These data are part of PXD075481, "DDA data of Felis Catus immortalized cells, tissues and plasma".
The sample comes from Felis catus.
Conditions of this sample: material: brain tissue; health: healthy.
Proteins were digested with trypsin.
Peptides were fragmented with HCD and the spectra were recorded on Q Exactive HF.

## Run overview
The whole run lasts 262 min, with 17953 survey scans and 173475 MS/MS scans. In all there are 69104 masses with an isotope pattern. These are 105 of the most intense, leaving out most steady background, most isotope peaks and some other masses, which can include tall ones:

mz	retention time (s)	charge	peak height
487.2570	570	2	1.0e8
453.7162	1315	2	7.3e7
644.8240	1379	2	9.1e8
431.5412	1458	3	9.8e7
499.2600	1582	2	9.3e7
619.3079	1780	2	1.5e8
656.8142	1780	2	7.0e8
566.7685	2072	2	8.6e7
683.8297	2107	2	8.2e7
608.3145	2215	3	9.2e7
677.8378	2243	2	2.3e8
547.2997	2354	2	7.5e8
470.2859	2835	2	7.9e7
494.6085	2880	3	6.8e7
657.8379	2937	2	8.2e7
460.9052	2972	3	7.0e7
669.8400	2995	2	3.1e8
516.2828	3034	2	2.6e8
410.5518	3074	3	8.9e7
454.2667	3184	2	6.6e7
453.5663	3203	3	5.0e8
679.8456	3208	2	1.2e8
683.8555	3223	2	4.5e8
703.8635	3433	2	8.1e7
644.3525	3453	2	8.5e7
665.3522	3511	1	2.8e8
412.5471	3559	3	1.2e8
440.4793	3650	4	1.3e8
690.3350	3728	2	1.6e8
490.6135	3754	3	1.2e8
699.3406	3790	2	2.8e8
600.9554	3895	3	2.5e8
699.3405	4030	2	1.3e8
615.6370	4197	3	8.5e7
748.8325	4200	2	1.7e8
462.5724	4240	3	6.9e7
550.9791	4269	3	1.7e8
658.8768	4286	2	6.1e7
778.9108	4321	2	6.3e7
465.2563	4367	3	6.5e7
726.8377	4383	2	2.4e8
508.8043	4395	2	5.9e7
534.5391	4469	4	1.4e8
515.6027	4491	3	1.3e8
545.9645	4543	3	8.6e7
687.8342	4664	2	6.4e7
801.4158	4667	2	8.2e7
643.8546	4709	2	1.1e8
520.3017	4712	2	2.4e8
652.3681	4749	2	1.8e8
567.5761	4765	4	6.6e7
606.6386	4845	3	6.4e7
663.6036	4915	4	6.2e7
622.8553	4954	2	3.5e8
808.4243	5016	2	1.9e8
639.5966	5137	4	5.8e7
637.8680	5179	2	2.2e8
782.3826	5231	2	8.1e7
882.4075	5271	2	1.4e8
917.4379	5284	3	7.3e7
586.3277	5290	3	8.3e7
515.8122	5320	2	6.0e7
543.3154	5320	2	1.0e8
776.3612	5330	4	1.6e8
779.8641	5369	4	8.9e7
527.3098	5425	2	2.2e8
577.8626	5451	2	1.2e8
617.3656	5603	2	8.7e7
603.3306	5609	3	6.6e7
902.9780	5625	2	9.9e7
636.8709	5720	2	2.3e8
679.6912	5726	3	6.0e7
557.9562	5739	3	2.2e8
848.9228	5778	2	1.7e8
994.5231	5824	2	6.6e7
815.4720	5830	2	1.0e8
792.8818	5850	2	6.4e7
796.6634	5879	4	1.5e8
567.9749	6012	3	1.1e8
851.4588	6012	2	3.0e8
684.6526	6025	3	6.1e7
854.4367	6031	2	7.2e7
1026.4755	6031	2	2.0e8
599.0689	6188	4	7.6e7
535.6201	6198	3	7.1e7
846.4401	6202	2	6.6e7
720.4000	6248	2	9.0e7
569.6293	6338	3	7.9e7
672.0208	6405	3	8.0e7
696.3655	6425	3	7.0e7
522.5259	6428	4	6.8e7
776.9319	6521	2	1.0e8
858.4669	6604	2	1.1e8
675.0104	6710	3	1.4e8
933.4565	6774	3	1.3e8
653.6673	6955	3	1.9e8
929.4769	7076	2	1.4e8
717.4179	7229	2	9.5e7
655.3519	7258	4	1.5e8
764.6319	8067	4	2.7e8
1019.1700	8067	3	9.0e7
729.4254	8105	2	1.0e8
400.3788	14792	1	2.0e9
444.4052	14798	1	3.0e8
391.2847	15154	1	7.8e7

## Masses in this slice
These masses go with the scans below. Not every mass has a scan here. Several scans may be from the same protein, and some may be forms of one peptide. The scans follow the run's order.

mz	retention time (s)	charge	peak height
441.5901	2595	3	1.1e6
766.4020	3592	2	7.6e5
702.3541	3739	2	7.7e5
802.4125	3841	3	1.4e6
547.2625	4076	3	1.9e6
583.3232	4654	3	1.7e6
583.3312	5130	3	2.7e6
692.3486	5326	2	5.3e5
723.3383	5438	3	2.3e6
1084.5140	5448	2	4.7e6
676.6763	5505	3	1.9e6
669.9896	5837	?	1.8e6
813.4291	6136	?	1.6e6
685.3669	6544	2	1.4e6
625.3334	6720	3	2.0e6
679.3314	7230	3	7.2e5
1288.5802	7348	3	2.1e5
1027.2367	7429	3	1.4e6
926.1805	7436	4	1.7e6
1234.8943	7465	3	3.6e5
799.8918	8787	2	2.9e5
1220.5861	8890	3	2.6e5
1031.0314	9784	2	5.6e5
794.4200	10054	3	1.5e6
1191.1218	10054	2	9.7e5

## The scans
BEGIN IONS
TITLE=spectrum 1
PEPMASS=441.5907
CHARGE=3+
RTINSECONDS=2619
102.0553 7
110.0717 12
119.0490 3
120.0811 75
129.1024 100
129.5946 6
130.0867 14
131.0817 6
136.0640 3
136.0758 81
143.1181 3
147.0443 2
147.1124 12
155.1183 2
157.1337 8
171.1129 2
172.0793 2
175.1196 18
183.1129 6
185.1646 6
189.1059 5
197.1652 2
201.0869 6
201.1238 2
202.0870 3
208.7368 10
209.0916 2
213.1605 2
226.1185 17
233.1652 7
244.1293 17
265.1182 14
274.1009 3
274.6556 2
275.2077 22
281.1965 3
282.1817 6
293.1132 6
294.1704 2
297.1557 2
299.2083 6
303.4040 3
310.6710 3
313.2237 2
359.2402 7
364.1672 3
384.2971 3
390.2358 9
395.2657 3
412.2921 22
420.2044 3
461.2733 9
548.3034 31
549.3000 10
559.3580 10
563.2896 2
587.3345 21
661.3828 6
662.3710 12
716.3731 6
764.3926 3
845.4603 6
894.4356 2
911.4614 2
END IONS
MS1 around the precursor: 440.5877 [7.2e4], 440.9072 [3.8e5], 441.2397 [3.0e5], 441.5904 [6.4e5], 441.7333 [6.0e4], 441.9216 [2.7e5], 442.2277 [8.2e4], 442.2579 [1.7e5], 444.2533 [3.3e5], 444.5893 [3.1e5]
Hits:
1) KAVIFCLSADKK, 99%
Protein: ADF-H domain-containing protein (DSTN, A0ABI7VVZ3)
Peak labels:
  129.1024 y1-H2O
  120.0811 imm F
  548.3034 y5
  412.2921 b4
  275.2077 y2
  130.0867 y1-NH3
  147.1124 y1
  662.3710 b6
  559.3580 b5
  390.2358 y3
  461.2733 y4
  299.2083 b3
  661.3828 y6
  282.1817 b3-NH3
  183.1129 b2-NH3
  845.4603 b8-NH3
  129.5946 y2-NH3^2
  384.2971 a4
  764.3926 y7
  274.1009 int SAD
  395.2657 b4-NH3
  364.1672 int IFC
  281.1965 b3-H2O
  274.6556 y5^2
  911.4614 y8
  894.4356 y8-NH3

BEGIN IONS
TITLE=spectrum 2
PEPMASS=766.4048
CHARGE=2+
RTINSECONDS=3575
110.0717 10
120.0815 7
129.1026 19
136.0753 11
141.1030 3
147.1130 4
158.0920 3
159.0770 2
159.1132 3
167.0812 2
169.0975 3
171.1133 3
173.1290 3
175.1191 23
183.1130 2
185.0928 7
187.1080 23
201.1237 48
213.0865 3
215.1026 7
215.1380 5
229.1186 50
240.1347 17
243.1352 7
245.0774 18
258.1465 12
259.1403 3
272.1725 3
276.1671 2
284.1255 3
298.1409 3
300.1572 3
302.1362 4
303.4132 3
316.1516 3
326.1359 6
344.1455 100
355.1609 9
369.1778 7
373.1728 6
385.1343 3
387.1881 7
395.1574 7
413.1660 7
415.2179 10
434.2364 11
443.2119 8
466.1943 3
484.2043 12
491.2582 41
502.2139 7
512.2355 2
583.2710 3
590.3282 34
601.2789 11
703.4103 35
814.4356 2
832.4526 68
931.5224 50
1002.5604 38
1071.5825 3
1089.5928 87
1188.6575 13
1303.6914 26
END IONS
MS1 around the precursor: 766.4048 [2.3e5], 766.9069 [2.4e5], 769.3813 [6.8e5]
Hits:
1) VEDVSAVEIVGGTTR, 99%
Protein: Heat shock protein 105 kDa (HSPA4L, A0ABI7YCK3)
Peak labels:
  344.1455 b3
  1089.5928 y11
  832.4526 y8
  931.5224 y9
  229.1186 b2
  201.1237 a2
  491.2582 y5
  1002.5604 y10
  703.4103 y7
  590.3282 y6
  1303.6914 y13
  187.1080 int VS
  175.1191 y1
  245.0774 int ED
  240.1347 int VSA-H2O
  1188.6575 y12
  258.1465 int VSA
  601.2789 b6
  434.2364 y4
  415.2179 a4
  443.2119 b4
  215.1026 int DV
  243.1352 int EI
  387.1881 int SAVE
  373.1728 int DVSA
  326.1359 b3-H2O
  215.1380 int EI-CO
  302.1362 int DVS
  169.0975 int VS-H2O
  316.1516 a3
  583.2710 b6-H2O
  284.1255 int DVS-H2O
  300.1572 int AVE
  259.1403 y2-NH3
  1071.5825 y11-H2O
  158.0920 y1-NH3
  171.1133 int AV
  159.1132 int VS-CO
  814.4356 y8-H2O
  276.1671 y2
  512.2355 b5-H2O
  159.0770 int SA

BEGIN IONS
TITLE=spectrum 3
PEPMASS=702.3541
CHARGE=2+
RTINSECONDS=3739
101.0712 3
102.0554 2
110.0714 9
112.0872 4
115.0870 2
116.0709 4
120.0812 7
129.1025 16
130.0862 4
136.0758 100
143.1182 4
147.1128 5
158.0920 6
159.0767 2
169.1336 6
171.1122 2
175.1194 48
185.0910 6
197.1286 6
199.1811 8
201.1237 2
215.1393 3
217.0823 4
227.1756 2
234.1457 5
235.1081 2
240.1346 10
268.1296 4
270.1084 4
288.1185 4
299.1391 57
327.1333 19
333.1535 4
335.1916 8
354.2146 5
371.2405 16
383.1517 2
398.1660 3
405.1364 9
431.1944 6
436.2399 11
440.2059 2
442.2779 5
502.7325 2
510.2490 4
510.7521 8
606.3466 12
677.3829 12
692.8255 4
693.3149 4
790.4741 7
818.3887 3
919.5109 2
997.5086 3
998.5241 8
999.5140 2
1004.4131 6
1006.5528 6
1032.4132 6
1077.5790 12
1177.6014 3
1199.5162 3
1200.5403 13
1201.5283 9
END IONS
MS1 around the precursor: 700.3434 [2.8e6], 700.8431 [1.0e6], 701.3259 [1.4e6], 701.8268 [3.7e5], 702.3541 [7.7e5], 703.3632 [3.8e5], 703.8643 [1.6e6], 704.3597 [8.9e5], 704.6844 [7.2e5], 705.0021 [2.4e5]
Hits:
1) YYASEIAGLTTSK, 99%
Protein: Short/branched chain specific acyl-CoA dehydrogenase, mitochondrial (ACADSB, A0ABI7X857)
Peak labels:
  136.0758 imm Y
  299.1391 a2
  327.1333 b2
  129.1025 y1-H2O
  606.3466 y6
  677.3829 y7
  1077.5790 y11
  436.2399 y4
  335.1916 y3
  790.4741 y8
  1006.5528 y10
  197.1286 int LT-H2O
  147.1128 y1
  234.1457 y2
  130.0862 y1-NH3
  217.0823 int SE
  270.1084 int ASE-H2O
  288.1185 int ASE
  143.1182 int GL-CO
  215.1393 int LT
  398.1660 b3
  919.5109 y9
  171.1122 int GL
  102.0554 imm E
  159.0767 int AS
  235.1081 int YA

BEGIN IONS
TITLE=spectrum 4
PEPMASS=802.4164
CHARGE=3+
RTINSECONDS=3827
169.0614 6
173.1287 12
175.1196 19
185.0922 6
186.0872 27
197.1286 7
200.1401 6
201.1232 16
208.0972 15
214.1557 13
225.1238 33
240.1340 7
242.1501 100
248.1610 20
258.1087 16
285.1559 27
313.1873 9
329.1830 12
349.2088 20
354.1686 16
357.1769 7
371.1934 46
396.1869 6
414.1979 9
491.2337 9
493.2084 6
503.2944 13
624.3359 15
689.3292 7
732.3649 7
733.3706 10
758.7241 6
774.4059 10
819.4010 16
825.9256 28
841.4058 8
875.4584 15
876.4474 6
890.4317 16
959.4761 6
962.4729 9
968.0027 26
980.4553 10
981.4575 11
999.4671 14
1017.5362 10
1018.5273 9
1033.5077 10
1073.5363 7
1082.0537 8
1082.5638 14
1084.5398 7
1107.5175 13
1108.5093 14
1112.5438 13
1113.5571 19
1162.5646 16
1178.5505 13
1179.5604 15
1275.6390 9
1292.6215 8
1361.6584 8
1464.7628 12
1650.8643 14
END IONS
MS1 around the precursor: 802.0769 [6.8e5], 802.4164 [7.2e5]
Hits:
1) LQEVGQVSVSLQRPSGDFQTTK at M+1, 90%
Protein: Integrin subunit alpha V (ITGAV, A0ABI7YCS4)
Peak labels:
  242.1501 b2
  371.1934 b3
  225.1238 b2-NH3
  825.9256 y15^2
  285.1559 int VGQ
  186.0872 int GQ
  968.0027 y18^2
  248.1610 y2
  349.2088 y3
  201.1232 int SL
  258.1087 int QE
  354.1686 b3-NH3
  875.4584 y16^2
  624.3359 y5
  1082.5638 y20^2 M+1
  214.1557 a2
  173.1287 int SL-CO
  329.1830 int SLQ
  1017.5362 y19^2
  414.1979 int QEVG
  1082.0537 y20^2
  357.1769 int QEV
  1073.5363 y20-NH3^2
  185.0922 int PS

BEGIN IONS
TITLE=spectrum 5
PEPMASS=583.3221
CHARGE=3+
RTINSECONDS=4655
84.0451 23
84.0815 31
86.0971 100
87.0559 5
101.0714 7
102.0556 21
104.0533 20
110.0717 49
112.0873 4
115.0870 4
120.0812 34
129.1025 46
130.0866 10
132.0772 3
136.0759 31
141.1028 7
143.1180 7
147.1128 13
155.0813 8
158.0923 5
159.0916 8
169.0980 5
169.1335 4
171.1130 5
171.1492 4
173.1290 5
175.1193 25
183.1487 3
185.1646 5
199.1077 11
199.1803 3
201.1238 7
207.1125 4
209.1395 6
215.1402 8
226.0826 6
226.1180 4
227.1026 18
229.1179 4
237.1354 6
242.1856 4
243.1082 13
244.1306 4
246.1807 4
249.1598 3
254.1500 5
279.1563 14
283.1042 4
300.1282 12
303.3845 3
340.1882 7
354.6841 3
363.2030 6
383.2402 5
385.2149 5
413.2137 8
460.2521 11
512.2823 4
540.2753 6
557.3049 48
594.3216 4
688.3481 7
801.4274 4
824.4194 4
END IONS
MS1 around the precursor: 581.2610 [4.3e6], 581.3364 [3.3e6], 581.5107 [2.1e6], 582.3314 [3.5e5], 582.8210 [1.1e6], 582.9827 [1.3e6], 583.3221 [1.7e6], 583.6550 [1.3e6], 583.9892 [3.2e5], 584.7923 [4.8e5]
Hits:
1) LKEVFSTAALMPGVER, 90%
Protein: Pseudouridine 5'-phosphatase (PUDP, A0ABI7VXN7)
Peak labels:
  86.0971 imm L/I
  557.3049 y5
  120.0812 imm F
  84.0815 imm K-NH3
  175.1193 y1
  84.0451 imm E-H2O
  102.0556 imm E
  104.0533 imm M
  279.1563 y5^2
  460.2521 y4
  688.3481 y6
  540.2753 y5-NH3
  254.1500 int PGV
  158.0923 y1-NH3
  244.1306 int TAA
  242.1856 b2
  226.1180 int TAA-H2O
  801.4274 y7
  112.0873 imm R-NH3

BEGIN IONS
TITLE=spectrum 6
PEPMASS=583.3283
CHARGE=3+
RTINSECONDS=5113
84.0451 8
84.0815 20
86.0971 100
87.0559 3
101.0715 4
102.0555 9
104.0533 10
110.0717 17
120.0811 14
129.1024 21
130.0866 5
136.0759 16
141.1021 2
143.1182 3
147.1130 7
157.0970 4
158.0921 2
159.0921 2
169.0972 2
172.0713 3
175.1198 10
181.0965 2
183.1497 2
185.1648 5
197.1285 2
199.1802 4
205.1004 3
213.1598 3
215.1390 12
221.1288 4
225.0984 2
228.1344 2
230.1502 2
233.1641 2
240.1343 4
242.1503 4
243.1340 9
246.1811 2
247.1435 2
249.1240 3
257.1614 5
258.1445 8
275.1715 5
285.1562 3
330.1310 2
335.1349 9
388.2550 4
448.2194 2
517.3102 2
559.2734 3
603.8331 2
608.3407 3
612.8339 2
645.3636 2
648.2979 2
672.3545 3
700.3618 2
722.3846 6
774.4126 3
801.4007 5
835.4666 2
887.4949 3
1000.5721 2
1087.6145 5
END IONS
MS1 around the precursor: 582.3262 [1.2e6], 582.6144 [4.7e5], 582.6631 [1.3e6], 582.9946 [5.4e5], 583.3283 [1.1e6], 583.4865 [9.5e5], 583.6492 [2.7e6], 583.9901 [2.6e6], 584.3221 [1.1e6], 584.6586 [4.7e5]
Hits:
1) IEAPLHSLLEQTQLR, 99%
Protein: Heat shock protein 105 kDa (HSPA4L, A0ABI7YCK3)
Peak labels:
  86.0971 imm L/I
  110.0717 imm H
  215.1390 a2
  175.1198 y1
  243.1340 b2
  102.0555 imm E
  84.0451 imm E-H2O
  722.3846 b13-NH3^2
  1087.6145 y9
  101.0715 imm Q
  242.1503 int QL
  887.4949 y7
  774.4126 y6
  645.3636 y5
  612.8339 y10^2
  225.0984 int HS
  1000.5721 y8
  603.8331 y10-H2O^2
  169.0972 int AP
  517.3102 y4
  158.0921 y1-NH3
  141.1021 int AP-CO

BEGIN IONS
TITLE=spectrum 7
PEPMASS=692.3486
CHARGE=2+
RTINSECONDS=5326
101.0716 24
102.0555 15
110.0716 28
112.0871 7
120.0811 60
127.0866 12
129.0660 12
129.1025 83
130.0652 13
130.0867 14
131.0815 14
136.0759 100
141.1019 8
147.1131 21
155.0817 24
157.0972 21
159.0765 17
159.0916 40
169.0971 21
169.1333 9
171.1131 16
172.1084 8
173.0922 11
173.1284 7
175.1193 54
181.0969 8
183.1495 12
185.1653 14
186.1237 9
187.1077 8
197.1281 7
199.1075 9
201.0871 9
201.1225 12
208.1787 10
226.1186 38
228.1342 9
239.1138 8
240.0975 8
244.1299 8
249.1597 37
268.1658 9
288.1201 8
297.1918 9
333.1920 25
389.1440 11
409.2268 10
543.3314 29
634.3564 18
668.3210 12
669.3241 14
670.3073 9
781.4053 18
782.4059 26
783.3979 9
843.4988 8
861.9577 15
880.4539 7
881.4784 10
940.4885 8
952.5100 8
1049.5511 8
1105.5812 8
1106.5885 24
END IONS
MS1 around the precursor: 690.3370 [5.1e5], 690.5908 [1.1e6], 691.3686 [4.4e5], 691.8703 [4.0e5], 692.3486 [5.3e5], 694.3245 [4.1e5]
Hits:
1) GVSAEYSFPIWK, 99%
Protein: POTRA domain-containing protein (SAMM50, A0ABI7YEQ9)
Peak labels:
  136.0759 imm Y
  129.1025 a2
  120.0811 imm F
  159.0916 imm W
  226.1186 b3-H2O
  543.3314 y4
  333.1920 y2
  147.1131 y1
  157.0972 b2
  102.0555 imm E
  130.0867 y1-NH3
  288.1201 int SAE
  244.1299 b3
  940.4885 y7

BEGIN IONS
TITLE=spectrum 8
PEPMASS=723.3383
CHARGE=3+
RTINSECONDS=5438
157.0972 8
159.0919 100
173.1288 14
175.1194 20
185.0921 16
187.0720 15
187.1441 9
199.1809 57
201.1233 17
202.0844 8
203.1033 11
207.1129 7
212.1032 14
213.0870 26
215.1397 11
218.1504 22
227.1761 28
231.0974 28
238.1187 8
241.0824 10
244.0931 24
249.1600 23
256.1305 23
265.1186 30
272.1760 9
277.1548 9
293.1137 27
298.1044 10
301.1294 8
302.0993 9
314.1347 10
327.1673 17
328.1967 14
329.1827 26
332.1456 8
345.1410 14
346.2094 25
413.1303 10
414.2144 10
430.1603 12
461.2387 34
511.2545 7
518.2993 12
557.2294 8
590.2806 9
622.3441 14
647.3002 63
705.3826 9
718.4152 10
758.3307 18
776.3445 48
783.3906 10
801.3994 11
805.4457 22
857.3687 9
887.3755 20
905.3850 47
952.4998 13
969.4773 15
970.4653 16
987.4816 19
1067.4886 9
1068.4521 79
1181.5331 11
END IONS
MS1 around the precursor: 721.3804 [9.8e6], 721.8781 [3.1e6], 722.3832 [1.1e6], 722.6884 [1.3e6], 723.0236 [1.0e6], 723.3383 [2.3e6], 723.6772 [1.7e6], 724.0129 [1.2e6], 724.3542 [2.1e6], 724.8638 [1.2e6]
Hits:
1) LLTETENWLYEEGEDQAK, 99%
Protein: Heat shock protein 105 kDa (HSPA4L, A0ABI7YCK3)
Peak labels:
  159.0919 imm W
  1068.4521 y9
  647.3002 y6
  199.1809 a2
  776.3445 y7
  905.3850 y8
  461.2387 y4
  265.1186 int YE-CO
  227.1761 b2
  231.0974 int TE
  293.1137 int YE
  213.0870 int TE-H2O
  329.1827 y3-NH3
  346.2094 y3
  244.0931 int EN
  249.1600 int LY-CO
  218.1504 y2
  887.3755 y8-H2O
  987.4816 b8
  758.3307 y7-H2O
  201.1233 y2-NH3
  187.0720 int EG
  969.4773 b8-H2O
  345.1410 int TEN
  328.1967 y3-H2O
  430.1603 int GEDQ
  1181.5331 y10
  215.1397 int LT
  203.1033 int TE-CO
  801.3994 b7
  783.3906 b7-H2O
  314.1347 int TET-H2O
  414.2144 int NWL
  590.2806 y5
  302.0993 int GED
  187.1441 int LT-CO
  277.1548 int LY
  301.1294 int NW
  332.1456 int TET

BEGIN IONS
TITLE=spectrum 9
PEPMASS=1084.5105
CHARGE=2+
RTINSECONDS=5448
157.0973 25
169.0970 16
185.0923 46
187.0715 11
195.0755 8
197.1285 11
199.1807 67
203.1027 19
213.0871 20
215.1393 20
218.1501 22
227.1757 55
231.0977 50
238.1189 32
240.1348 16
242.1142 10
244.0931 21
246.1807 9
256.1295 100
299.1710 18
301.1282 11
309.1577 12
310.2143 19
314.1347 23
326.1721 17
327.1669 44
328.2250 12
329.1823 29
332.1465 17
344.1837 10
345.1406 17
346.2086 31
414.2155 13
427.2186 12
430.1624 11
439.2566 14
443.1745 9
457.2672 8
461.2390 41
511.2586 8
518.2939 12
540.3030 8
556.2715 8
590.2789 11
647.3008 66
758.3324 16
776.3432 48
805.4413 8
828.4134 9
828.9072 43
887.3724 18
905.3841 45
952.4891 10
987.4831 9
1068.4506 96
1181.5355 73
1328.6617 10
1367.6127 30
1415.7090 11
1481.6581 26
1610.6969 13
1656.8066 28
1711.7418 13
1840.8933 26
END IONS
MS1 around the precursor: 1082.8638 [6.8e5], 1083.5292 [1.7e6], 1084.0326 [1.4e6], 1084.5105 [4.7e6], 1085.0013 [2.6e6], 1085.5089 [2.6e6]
The same neutral mass as scan 8, in a different charge state and at about the same time. Shared peaks include that scan's y3, y4, y5, y6, y7, y8, y9 and y10.
Hits:
1) LLTETENWLYEEGEDQAK, 99%
Protein: Heat shock protein 105 kDa (HSPA4L, A0ABI7YCK3)
Peak labels:
  1068.4506 y9
  1181.5355 y10
  199.1807 a2
  647.3008 y6
  227.1757 b2
  231.0977 int TE
  776.3432 y7
  905.3841 y8
  461.2390 y4
  346.2086 y3
  1367.6127 y11
  329.1823 y3-NH3
  1481.6581 y12
  314.1347 int TET-H2O
  218.1501 y2
  244.0931 int EN
  213.0871 int TE-H2O
  215.1393 int LT
  310.2143 b3-H2O
  203.1027 int TE-CO
  887.3724 y8-H2O
  345.1406 int TEN
  326.1721 int LTE-H2O
  332.1465 int TET
  758.3324 y7-H2O
  439.2566 b4-H2O
  1711.7418 y14
  1610.6969 y13
  414.2155 int NWL
  328.2250 b3
  187.0715 int EG
  301.1282 int NW
  590.2789 y5
  197.1285 int LT-H2O
  344.1837 int LTE
  987.4831 b8
  457.2672 b4
  540.3030 b5-H2O

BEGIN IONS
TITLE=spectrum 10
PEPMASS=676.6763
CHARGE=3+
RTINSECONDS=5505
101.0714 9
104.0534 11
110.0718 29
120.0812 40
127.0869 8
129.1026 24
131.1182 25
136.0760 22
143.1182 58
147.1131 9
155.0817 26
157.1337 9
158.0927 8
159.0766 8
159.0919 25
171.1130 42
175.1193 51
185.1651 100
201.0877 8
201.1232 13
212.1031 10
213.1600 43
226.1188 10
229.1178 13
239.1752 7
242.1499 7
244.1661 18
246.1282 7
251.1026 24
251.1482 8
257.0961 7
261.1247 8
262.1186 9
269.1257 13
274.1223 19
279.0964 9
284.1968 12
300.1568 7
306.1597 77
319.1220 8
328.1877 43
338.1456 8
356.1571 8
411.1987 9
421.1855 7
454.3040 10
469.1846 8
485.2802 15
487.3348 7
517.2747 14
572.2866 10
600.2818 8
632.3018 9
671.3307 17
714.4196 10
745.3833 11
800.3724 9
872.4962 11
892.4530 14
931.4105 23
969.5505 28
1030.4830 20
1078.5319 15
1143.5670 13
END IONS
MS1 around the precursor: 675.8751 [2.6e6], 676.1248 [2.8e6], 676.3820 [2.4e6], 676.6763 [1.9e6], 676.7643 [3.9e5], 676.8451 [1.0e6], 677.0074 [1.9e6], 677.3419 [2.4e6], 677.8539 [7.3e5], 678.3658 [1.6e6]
Hits:
1) VLDAPGGGSMLVMEHLDMR, 90%
Protein: protein-ribulosamine 3-kinase (FN3KRP, A0ABI7WIG1)
Peak labels:
  185.1651 a2
  306.1597 y2
  175.1193 y1
  328.1877 b3
  213.1600 b2
  110.0718 imm H
  931.4105 y7
  1030.4830 y8
  671.3307 y5
  269.1257 int PGGG
  1143.5670 y9
  104.0534 imm M
  226.1188 int APG
  212.1031 int PGG
  572.2866 y9^2
  800.3724 y6
  158.0927 y1-NH3
  356.1571 int PGGGS
  300.1568 int LDA
  421.1855 y3

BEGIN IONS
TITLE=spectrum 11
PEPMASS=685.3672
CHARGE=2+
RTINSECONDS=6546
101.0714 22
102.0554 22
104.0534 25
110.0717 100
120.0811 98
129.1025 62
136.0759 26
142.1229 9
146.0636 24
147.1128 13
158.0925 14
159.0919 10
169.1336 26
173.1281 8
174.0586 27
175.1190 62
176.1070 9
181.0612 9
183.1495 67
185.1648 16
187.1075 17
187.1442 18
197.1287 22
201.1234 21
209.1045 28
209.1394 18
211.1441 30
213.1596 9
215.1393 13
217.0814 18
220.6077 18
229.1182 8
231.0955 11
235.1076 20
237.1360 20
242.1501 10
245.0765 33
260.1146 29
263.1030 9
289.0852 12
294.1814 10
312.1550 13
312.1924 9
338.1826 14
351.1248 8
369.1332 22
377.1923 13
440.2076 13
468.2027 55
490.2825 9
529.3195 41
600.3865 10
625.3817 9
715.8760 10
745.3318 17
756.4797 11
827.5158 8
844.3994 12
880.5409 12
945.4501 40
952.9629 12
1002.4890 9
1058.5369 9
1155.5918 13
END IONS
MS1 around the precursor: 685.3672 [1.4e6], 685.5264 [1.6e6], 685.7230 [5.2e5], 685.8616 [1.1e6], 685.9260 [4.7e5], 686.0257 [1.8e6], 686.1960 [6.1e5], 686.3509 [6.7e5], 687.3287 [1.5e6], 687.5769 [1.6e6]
Hits:
1) LTPITVFMEYR, 99%
Protein: Integrin subunit alpha V (ITGAV, A0ABI7YCS4)
Peak labels:
  120.0811 imm F
  175.1190 y1
  945.4501 y7
  136.0759 imm Y
  104.0534 imm M
  197.1287 b2-H2O
  102.0554 imm E
  187.1442 a2
  745.3318 y5
  158.0925 y1-NH3
  338.1826 y2
  215.1393 b2
  1155.5918 y9
  844.3994 y6
  294.1814 b3-H2O
  1058.5369 y8
  312.1924 b3

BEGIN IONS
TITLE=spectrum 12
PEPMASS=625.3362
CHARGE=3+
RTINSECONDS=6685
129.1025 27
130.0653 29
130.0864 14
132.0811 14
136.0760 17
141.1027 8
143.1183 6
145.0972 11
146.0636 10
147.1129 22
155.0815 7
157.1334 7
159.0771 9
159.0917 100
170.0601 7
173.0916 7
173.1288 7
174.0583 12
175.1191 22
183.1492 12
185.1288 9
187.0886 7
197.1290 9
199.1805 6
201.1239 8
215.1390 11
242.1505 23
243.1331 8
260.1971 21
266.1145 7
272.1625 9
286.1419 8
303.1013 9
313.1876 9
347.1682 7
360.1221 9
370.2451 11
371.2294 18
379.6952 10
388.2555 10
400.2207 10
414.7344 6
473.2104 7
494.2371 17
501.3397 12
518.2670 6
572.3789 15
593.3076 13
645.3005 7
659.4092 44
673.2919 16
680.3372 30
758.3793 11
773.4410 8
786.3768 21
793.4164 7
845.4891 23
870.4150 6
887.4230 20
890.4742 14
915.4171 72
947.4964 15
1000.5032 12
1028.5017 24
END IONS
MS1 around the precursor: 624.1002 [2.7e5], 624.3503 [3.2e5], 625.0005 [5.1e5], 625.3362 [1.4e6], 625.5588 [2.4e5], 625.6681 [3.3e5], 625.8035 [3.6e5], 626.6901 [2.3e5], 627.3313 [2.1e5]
Hits:
1) GSGDREALELWSALQLK at M+1, 99%
Protein: protein-ribulosamine 3-kinase (FN3KRP, A0ABI7WIG1)
Peak labels:
  159.0917 imm W
  915.4171 b9
  659.4092 y6
  129.1025 y1-H2O
  1028.5017 b10
  845.4891 y7
  242.1505 int LQ
  147.1129 y1
  260.1971 y2
  786.3768 b8
  887.4230 a9
  371.2294 y3-NH3
  673.2919 b7
  572.3789 y5
  130.0864 y1-NH3
  501.3397 y4
  1000.5032 a10
  758.3793 a8
  215.1390 int LE-CO
  370.2451 y3-H2O
  388.2555 y3
  400.2207 int SALQ
  185.1288 int AL
  159.0771 int SA
  313.1876 int ALQ
  272.1625 int SAL
  243.1331 int LE
  157.1334 int AL-CO
  473.2104 b5
  414.7344 y7-NH3^2

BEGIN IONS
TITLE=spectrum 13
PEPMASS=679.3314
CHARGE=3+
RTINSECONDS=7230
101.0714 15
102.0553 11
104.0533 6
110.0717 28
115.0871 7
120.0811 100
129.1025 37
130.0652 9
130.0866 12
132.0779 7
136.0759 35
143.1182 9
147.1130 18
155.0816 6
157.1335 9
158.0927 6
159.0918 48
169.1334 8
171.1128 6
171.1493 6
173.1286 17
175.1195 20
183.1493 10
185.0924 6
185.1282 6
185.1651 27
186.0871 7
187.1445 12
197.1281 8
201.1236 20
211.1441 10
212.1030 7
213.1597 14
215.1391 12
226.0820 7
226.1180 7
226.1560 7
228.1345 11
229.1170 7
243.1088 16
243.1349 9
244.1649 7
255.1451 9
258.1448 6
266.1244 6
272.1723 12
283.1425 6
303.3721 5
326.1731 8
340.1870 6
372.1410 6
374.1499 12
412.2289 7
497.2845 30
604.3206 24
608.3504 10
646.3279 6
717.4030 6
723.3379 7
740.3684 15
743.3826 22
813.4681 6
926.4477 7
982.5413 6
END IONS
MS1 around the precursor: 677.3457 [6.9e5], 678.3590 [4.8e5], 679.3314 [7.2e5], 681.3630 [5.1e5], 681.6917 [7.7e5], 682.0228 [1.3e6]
Hits:
1) NQMLLEFSFWNEPQPR, 90%
Protein: NIPSNAP domain-containing protein (NIPSNAP1, A0ABI7ZCK1)
Peak labels:
  120.0811 imm F
  159.0918 imm W
  497.2845 y4
  175.1195 y1
  243.1088 b2
  101.0714 imm Q
  740.3684 y6
  272.1723 y2
  374.1499 b3
  102.0553 imm E
  255.1451 y2-NH3
  226.0820 b2-NH3
  723.3379 y6-NH3
  926.4477 y7
  158.0927 y1-NH3
  104.0533 imm M

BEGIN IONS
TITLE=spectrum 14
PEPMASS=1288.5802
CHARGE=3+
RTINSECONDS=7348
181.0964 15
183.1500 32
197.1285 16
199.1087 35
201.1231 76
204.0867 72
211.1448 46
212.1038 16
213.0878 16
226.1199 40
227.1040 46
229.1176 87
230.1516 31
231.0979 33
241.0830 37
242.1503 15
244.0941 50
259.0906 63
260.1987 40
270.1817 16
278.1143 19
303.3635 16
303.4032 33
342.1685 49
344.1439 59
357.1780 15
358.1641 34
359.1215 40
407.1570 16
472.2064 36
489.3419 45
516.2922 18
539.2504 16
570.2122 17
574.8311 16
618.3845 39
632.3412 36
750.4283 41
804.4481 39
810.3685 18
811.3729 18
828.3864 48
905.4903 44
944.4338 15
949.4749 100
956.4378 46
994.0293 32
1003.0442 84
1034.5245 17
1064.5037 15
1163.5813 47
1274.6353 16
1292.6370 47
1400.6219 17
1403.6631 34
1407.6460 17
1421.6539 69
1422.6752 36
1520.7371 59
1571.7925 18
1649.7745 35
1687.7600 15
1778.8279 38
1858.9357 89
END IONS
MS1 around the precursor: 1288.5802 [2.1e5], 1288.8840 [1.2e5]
Hits:
1) [Acetyl]-ADIDNKEQSELDQDLDDVEEVEEEETGEETKIK, 99%
Protein: Nucleosome assembly protein 1 like 1 (NAP1L1, A0ABI7WVD6)
Peak labels:
  1421.6539 y12
  1520.7371 y13
  344.1439 int DID
  342.1685 b3
  828.3864 b7
  1163.5813 y10
  1292.6370 y11
  956.4378 b8
  489.3419 y4
  905.4903 y8
  260.1987 y2
  359.1215 int DQD
  804.4481 y7
  618.3845 y5
  1778.8279 y15
  472.2064 int LDQD
  1649.7745 y14
  1403.6631 y12-H2O
  358.1641 int ELD
  811.3729 b7-H2O M+1
  810.3685 b7-H2O
  1034.5245 y9
  1400.6219 b12
  1274.6353 y11-H2O
  357.1780 int LDQ

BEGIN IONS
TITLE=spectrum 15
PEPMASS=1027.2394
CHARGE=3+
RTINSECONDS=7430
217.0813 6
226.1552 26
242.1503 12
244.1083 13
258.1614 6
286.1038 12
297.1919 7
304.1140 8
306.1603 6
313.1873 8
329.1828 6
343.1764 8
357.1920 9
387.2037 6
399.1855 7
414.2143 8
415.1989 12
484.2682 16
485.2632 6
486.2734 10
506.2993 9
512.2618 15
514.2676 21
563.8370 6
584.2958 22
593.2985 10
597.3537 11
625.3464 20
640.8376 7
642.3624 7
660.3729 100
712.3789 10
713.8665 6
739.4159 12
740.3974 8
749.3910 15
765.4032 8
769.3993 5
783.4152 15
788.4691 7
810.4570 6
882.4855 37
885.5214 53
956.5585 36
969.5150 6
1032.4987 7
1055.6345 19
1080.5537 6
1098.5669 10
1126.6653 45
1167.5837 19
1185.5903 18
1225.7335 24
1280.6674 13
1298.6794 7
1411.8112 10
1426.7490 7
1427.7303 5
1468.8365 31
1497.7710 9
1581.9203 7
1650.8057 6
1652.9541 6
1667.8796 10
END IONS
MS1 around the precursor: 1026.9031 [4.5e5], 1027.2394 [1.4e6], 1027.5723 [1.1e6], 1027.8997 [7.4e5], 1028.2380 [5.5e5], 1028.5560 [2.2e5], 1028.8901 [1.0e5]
Hits:
1) LFNHLSAVSESIQALGWVAVAPKPGPYVK at M+1, 99%
Protein: Adenylyl cyclase-associated protein (CAP1, A0ABI8AJ08)
Peak labels:
  660.3729 y6
  885.5214 y8
  1126.6653 y11
  882.4855 b8
  956.5585 y9
  1468.8365 y14
  226.1552 int PK
  1225.7335 y12
  584.2958 b11-H2O^2
  514.2676 int PGPYV
  625.3464 b5
  1167.5837 b11-H2O
  1055.6345 y10
  1185.5903 b11
  484.2682 a4
  512.2618 b4
  783.4152 b7
  749.3910 b14^2
  244.1083 int GW
  1280.6674 b12-H2O
  242.1503 int IQ
  415.1989 int PGPY
  286.1038 int SES-H2O
  597.3537 a5
  1667.8796 b16
  712.3789 b6
  1411.8112 y13
  1098.5669 b10
  593.2985 b11^2
  357.1920 b3-H2O
  506.2993 y4
  1497.7710 b14
  414.2143 int GWVA
  304.1140 int SES
  343.1764 int GWV
  765.4032 b7-H2O
  313.1873 int IQA
  1581.9203 y15
  297.1919 int APK
  1298.6794 b12
  788.4691 y7
  1426.7490 b13
  640.8376 b12-H2O^2
  969.5150 b9
  1652.9541 y16
  217.0813 int SE
  485.2632 b9^2
  713.8665 b13^2
  1080.5537 b10-H2O
  563.8370 y11^2
  329.1828 int SIQ

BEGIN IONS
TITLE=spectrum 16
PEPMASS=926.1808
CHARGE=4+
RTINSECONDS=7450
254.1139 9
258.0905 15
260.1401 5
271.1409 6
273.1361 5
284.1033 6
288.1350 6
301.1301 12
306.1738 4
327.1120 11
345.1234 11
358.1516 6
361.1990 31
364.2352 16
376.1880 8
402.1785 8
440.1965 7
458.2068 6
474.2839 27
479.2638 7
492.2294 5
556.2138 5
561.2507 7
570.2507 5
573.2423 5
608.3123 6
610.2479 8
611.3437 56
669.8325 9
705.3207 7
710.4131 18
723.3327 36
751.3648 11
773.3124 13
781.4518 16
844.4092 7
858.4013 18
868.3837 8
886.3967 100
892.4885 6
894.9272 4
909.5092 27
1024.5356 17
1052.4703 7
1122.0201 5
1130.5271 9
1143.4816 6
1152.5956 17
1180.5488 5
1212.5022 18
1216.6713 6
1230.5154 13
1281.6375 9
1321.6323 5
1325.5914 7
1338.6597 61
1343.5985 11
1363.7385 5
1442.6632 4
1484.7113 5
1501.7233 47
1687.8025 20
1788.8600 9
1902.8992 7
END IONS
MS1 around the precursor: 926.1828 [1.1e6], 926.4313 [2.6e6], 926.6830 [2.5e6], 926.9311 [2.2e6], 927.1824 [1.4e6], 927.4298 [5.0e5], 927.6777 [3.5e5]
Hits:
1) LHLDEDYPC[Carbamidomethyl]SLVGNWNTWYGEQDQAVHLWR, 98%
Protein: NIPSNAP domain-containing protein (NIPSNAP1, A0ABI7ZCK1)
Peak labels:
  886.3967 b7
  1338.6597 y11
  611.3437 y4
  1501.7233 y12
  723.3327 b6
  361.1990 y2
  909.5092 y7
  474.2839 y3
  1687.8025 y13
  1212.5022 b10-H2O
  858.4013 a7
  710.4131 y5
  1152.5956 y9
  1024.5356 y8
  781.4518 y6
  364.2352 b3
  258.0905 int PC[Carbamidomethyl]
  1230.5154 b10
  301.1301 int NW
  345.1234 int PC[Carbamidomethyl]S
  751.3648 y12^2
  1343.5985 b11
  327.1120 int PC[Carbamidomethyl]S-H2O
  1788.8600 y14
  1130.5271 y18^2
  669.8325 y11^2
  1281.6375 y10
  402.1785 int WNT
  868.3837 b7-H2O
  844.4092 y13^2
  479.2638 b4
  1902.8992 y15
  705.3207 b6-H2O
  1325.5914 b11-H2O
  288.1350 int TW
  458.2068 int PC[Carbamidomethyl]SL
  608.3123 b5
  1143.4816 b9
  271.1409 int VGN
  358.1516 int GNW
  892.4885 y7-NH3
  492.2294 b8^2
  1122.0201 y18-NH3^2
  273.1361 int NW-CO
  260.1401 int TW-CO
  1321.6323 y11-NH3
  1442.6632 b12
  306.1738 y4^2
  894.9272 y14^2

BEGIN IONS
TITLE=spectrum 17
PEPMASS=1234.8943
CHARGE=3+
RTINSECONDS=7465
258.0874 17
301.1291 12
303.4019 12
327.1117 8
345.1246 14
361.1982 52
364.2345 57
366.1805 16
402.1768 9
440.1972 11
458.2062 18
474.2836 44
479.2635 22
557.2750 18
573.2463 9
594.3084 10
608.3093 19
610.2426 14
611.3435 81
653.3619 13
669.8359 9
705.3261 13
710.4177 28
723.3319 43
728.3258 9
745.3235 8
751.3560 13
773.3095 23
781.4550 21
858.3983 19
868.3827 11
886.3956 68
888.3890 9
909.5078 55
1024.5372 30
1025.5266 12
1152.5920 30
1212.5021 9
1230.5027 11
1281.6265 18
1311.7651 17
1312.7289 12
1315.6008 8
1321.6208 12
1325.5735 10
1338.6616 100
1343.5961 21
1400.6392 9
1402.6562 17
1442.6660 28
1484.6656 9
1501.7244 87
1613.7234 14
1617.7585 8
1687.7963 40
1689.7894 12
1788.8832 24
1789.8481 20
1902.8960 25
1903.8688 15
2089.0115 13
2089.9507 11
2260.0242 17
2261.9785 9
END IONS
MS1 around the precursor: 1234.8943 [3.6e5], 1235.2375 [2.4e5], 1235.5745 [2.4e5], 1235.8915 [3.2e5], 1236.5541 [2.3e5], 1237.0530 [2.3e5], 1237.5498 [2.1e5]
Hits:
1) LHLDEDYPC[Carbamidomethyl]SLVGNWNTWYGEQDQAVHLWR at M+1, 70%
2) LHLDEDYPC[Carbamidomethyl]SLVGNWN[Deamidated]TWYGEQDQAVHLWR, 10%
Protein: NIPSNAP domain-containing protein (NIPSNAP1, A0ABI7ZCK1)
Peak labels (first sequence):
  1338.6616 y11
  1501.7244 y12
  611.3435 y4
  886.3956 b7
  364.2345 b3
  909.5078 y7
  361.1982 y2
  474.2836 y3
  723.3319 b6
  1687.7963 y13
  1152.5920 y9
  1024.5372 y8
  1442.6660 b12
  710.4177 y5
  1902.8960 y15
  479.2635 b4
  781.4550 y6
  1343.5961 b11
  858.3983 a7
  608.3093 b5
  557.2750 int PC[Carbamidomethyl]SLV
  1281.6265 y10
  458.2062 int PC[Carbamidomethyl]SL
  2260.0242 y18
  366.1805 int HLD
  1613.7234 b14
  345.1246 int PC[Carbamidomethyl]S
  705.3261 b6-H2O
  751.3560 y12^2
  301.1291 int NW
  1321.6208 y11-NH3
  1230.5027 b10
  868.3827 b7-H2O
  594.3084 y4-NH3
  1325.5735 b11-H2O
  1212.5021 b10-H2O
  669.8359 y11^2
  402.1768 int WNT
  1315.6008 a11
  327.1117 int PC[Carbamidomethyl]S-H2O

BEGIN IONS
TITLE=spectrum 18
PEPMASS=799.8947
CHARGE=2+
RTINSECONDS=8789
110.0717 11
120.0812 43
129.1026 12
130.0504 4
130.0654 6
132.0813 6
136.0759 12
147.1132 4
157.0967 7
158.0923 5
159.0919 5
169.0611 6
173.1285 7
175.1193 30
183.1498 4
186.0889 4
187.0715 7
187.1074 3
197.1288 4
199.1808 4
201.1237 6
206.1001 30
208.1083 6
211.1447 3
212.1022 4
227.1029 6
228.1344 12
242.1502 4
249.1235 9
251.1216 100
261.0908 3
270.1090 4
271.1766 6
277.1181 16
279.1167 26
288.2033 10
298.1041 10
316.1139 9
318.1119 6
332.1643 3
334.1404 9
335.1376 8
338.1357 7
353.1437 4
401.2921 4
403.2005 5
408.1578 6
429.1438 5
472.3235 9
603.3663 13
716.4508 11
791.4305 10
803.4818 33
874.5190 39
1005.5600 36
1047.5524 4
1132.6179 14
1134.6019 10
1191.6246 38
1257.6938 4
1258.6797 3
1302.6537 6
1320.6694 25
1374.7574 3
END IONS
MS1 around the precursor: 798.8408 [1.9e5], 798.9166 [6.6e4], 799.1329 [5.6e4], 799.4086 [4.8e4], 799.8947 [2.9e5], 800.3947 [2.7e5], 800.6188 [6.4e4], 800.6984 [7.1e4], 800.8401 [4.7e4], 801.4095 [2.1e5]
Hits:
1) MFEGEMASLMAILR, 99%
Protein: protein-ribulosamine 3-kinase (FN3KRP, A0ABI7WIG1)
Peak labels:
  251.1216 a2
  120.0812 imm F
  874.5190 y8
  1191.6246 y11
  1005.5600 y9
  803.4818 y7
  175.1193 y1
  279.1167 b2
  1320.6694 y12
  277.1181 int FE
  603.3663 y5
  716.4508 y6
  298.1041 int EGE-H2O
  288.2033 y2
  1134.6019 y10
  472.3235 y4
  316.1139 int EGE
  249.1235 int FE-CO
  334.1404 int FEG
  173.1285 int SL-CO
  187.0715 int EG
  169.0611 int EG-H2O
  408.1578 b3
  318.1119 int GEM
  271.1766 y2-NH3
  201.1237 int SL
  1302.6537 y12-H2O
  403.2005 int MASL
  158.0923 y1-NH3
  401.2921 y3
  332.1643 int SLM
  261.0908 int EM

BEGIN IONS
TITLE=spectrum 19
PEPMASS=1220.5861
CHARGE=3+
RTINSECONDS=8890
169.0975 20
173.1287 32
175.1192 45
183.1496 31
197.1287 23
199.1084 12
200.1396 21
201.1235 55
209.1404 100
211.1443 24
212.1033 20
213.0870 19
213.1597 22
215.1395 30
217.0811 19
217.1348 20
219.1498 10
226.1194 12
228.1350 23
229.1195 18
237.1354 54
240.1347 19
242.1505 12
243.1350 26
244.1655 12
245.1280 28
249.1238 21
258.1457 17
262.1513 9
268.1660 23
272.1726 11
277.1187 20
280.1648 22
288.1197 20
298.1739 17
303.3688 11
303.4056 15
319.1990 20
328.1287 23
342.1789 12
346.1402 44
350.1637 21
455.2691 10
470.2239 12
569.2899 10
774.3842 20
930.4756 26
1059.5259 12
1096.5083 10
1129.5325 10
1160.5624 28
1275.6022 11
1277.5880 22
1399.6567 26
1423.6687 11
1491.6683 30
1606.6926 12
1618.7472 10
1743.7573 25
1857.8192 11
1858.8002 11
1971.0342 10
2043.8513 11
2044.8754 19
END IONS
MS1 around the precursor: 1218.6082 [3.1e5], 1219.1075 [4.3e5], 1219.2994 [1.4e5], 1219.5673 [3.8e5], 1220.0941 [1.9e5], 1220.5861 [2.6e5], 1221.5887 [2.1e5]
Hits:
1) EFSITDAVPFPISLVWNHDSEDTEGVHEVFSR, 90%
Protein: Heat shock protein 105 kDa (HSPA4L, A0ABI7YCK3)
Peak labels:
  175.1192 y1
  346.1402 b3-H2O
  1491.6683 y13
  1160.5624 y10
  245.1280 y2-NH3
  930.4756 y8
  1743.7573 y15
  268.1660 int AVP
  280.1648 int PIS-H2O
  249.1238 a2
  277.1187 b2
  288.1197 int TDA
  774.3842 y6
  298.1739 int PIS
  342.1789 int PFP
  1059.5259 y9
  1606.6926 y14
  2043.8513 y17
  1857.8192 y16
  1275.6022 y11
  455.2691 int PFPI
  262.1513 y2

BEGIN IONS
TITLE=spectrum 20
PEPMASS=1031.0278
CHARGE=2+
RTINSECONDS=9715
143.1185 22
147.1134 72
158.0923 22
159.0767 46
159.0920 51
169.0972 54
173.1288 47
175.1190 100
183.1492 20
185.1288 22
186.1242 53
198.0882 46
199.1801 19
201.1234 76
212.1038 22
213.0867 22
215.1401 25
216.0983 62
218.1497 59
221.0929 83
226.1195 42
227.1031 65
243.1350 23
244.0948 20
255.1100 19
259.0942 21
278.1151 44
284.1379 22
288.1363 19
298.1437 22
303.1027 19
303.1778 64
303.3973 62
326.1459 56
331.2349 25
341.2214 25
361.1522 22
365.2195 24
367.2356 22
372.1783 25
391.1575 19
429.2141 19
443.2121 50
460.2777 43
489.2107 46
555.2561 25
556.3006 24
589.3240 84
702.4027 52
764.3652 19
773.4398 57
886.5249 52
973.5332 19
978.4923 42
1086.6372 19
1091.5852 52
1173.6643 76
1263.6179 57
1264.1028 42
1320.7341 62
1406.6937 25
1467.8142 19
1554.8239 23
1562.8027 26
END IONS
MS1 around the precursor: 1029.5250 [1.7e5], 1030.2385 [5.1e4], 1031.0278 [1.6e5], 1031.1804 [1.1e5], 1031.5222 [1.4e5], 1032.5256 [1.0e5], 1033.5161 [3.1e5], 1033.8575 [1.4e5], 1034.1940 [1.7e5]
Hits:
1) YGGTGASFFSSILAIEELAK, 99%
Protein: Short/branched chain specific acyl-CoA dehydrogenase, mitochondrial (ACADSB, A0ABI7X857)
Peak labels:
  589.3240 y5
  221.0929 b2
  201.1234 y2-NH3
  1173.6643 y11
  147.1134 y1
  1320.7341 y12
  216.0983 int GGT
  218.1497 y2
  773.4398 y7
  886.5249 y8
  702.4027 y6
  443.2121 int AIEE
  489.2107 b6-H2O
  198.0882 int GGT-H2O
  278.1151 b3
  460.2777 y4
  331.2349 y3
  372.1783 int IEE
  1554.8239 y14
  361.1522 b4-H2O
  1467.8142 y13
  1086.6372 y10

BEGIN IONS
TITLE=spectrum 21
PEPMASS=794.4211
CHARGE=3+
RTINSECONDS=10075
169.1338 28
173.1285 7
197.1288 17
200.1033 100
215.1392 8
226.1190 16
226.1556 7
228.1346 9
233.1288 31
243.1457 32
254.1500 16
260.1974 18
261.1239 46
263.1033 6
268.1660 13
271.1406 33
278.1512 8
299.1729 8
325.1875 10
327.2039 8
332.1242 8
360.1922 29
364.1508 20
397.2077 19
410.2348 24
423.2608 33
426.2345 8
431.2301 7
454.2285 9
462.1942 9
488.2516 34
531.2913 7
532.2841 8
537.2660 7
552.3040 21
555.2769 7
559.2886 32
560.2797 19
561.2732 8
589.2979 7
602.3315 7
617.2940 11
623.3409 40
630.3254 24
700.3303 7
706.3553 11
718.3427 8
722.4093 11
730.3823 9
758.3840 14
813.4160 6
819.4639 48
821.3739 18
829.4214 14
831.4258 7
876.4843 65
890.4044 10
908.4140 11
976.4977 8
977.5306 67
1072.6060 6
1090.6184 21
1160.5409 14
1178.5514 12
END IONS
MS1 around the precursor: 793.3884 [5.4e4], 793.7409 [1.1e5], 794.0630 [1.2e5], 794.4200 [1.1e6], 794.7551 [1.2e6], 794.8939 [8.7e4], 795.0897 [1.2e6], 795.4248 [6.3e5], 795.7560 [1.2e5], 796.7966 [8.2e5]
Hits:
1) AGAAPYVQAFDSLLTGPVAEYLK, 99%
Protein: Adenylyl cyclase-associated protein (CAP1, A0ABI8AJ08)
Peak labels:
  200.1033 b3
  977.5306 y9
  876.4843 y8
  819.4639 y7
  261.1239 int PY
  623.3409 y5
  488.2516 int PYVQ
  423.2608 y3
  271.1406 b4
  243.1457 a4
  559.2886 int PYVQA
  233.1288 int PY-CO
  360.1922 int PYV
  169.1338 int PV-CO
  630.3254 b7
  410.2348 y7^2
  1090.6184 y10
  552.3040 y4
  364.1508 int AEY
  397.2077 int PVAE
  260.1974 y2
  197.1288 int PV
  254.1500 int GPV
  758.3840 b8
  1160.5409 b12-H2O
  829.4214 b9
  268.1660 int PVA
  1178.5514 b12
  706.3553 int PYVQAF
  722.4093 y6
  325.1875 int GPVA
  228.1346 int VQ
  215.1392 int LT
  976.4977 b10
  299.1729 int VQA
  602.3315 a7
  431.2301 int APYV
  263.1033 int FD
  1072.6060 y10-H2O

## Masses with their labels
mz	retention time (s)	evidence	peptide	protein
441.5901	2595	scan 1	KAVIFCLSADKK	DSTN
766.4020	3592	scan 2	VEDVSAVEIVGGTTR	HSPA4L
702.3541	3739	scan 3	YYASEIAGLTTSK	ACADSB
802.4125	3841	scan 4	LQEVGQVSVSLQRPSGDFQTTK at M+1	ITGAV
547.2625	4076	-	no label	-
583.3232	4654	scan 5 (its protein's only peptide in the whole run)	LKEVFSTAALMPGVER	PUDP (rests on one peptide)
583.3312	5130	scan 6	IEAPLHSLLEQTQLR	HSPA4L
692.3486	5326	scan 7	GVSAEYSFPIWK	SAMM50
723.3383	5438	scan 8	LLTETENWLYEEGEDQAK	HSPA4L
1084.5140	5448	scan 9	LLTETENWLYEEGEDQAK	HSPA4L
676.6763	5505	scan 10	VLDAPGGGSMLVMEHLDMR	FN3KRP
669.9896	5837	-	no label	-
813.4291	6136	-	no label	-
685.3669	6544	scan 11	LTPITVFMEYR	ITGAV
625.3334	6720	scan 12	GSGDREALELWSALQLK at M+1	FN3KRP
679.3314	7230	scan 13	NQMLLEFSFWNEPQPR	NIPSNAP1
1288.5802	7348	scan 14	[Acetyl]-ADIDNKEQSELDQDLDDVEEVEEEETGEETKIK	NAP1L1
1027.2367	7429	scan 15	LFNHLSAVSESIQALGWVAVAPKPGPYVK at M+1	CAP1
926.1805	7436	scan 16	LHLDEDYPC[Carbamidomethyl]SLVGNWNTWYGEQDQAVHLWR	NIPSNAP1
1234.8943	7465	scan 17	LHLDEDYPC[Carbamidomethyl]SLVGNWNTWYGEQDQAVHLWR at M+1 (uncertain)	NIPSNAP1
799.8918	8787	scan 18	MFEGEMASLMAILR	FN3KRP
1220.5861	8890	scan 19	EFSITDAVPFPISLVWNHDSEDTEGVHEVFSR	HSPA4L
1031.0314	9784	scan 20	YGGTGASFFSSILAIEELAK	ACADSB
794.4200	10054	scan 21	AGAAPYVQAFDSLLTGPVAEYLK	CAP1
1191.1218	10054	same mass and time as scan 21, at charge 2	AGAAPYVQAFDSLLTGPVAEYLK	CAP1

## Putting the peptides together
- Scans 2, 6, 8, 9 and 19: 4 peptides of Heat shock protein 105 kDa (HSPA4L, A0ABI7YCK3). These scans cover residues 338-367, 412-443 and 690-707 of its 880 residues.
- Scans 3 and 20: 2 peptides of Short/branched chain specific acyl-CoA dehydrogenase, mitochondrial (ACADSB, A0ABI7X857). These scans cover residues 147-166 and 408-420 of its 468 residues.
- Scans 4 and 11: 2 peptides of Integrin subunit alpha V (ITGAV, A0ABI7YCS4). These scans cover residues 338-359 and 581-591 of its 1061 residues.
- Scans 10, 12 and 18: 3 peptides of protein-ribulosamine 3-kinase (FN3KRP, A0ABI7WIG1). These scans cover residues 51-64, 76-94 and 183-199 of its 309 residues.
- Scans 13, 16 and 17: 2 peptides of NIPSNAP domain-containing protein (NIPSNAP1, A0ABI7ZCK1). These scans cover residues 144-173 and 210-225 of its 330 residues.
- Scans 15 and 21: 2 peptides of Adenylyl cyclase-associated protein (CAP1, A0ABI8AJ08). These scans cover residues 42-64 and 131-159 of its 479 residues.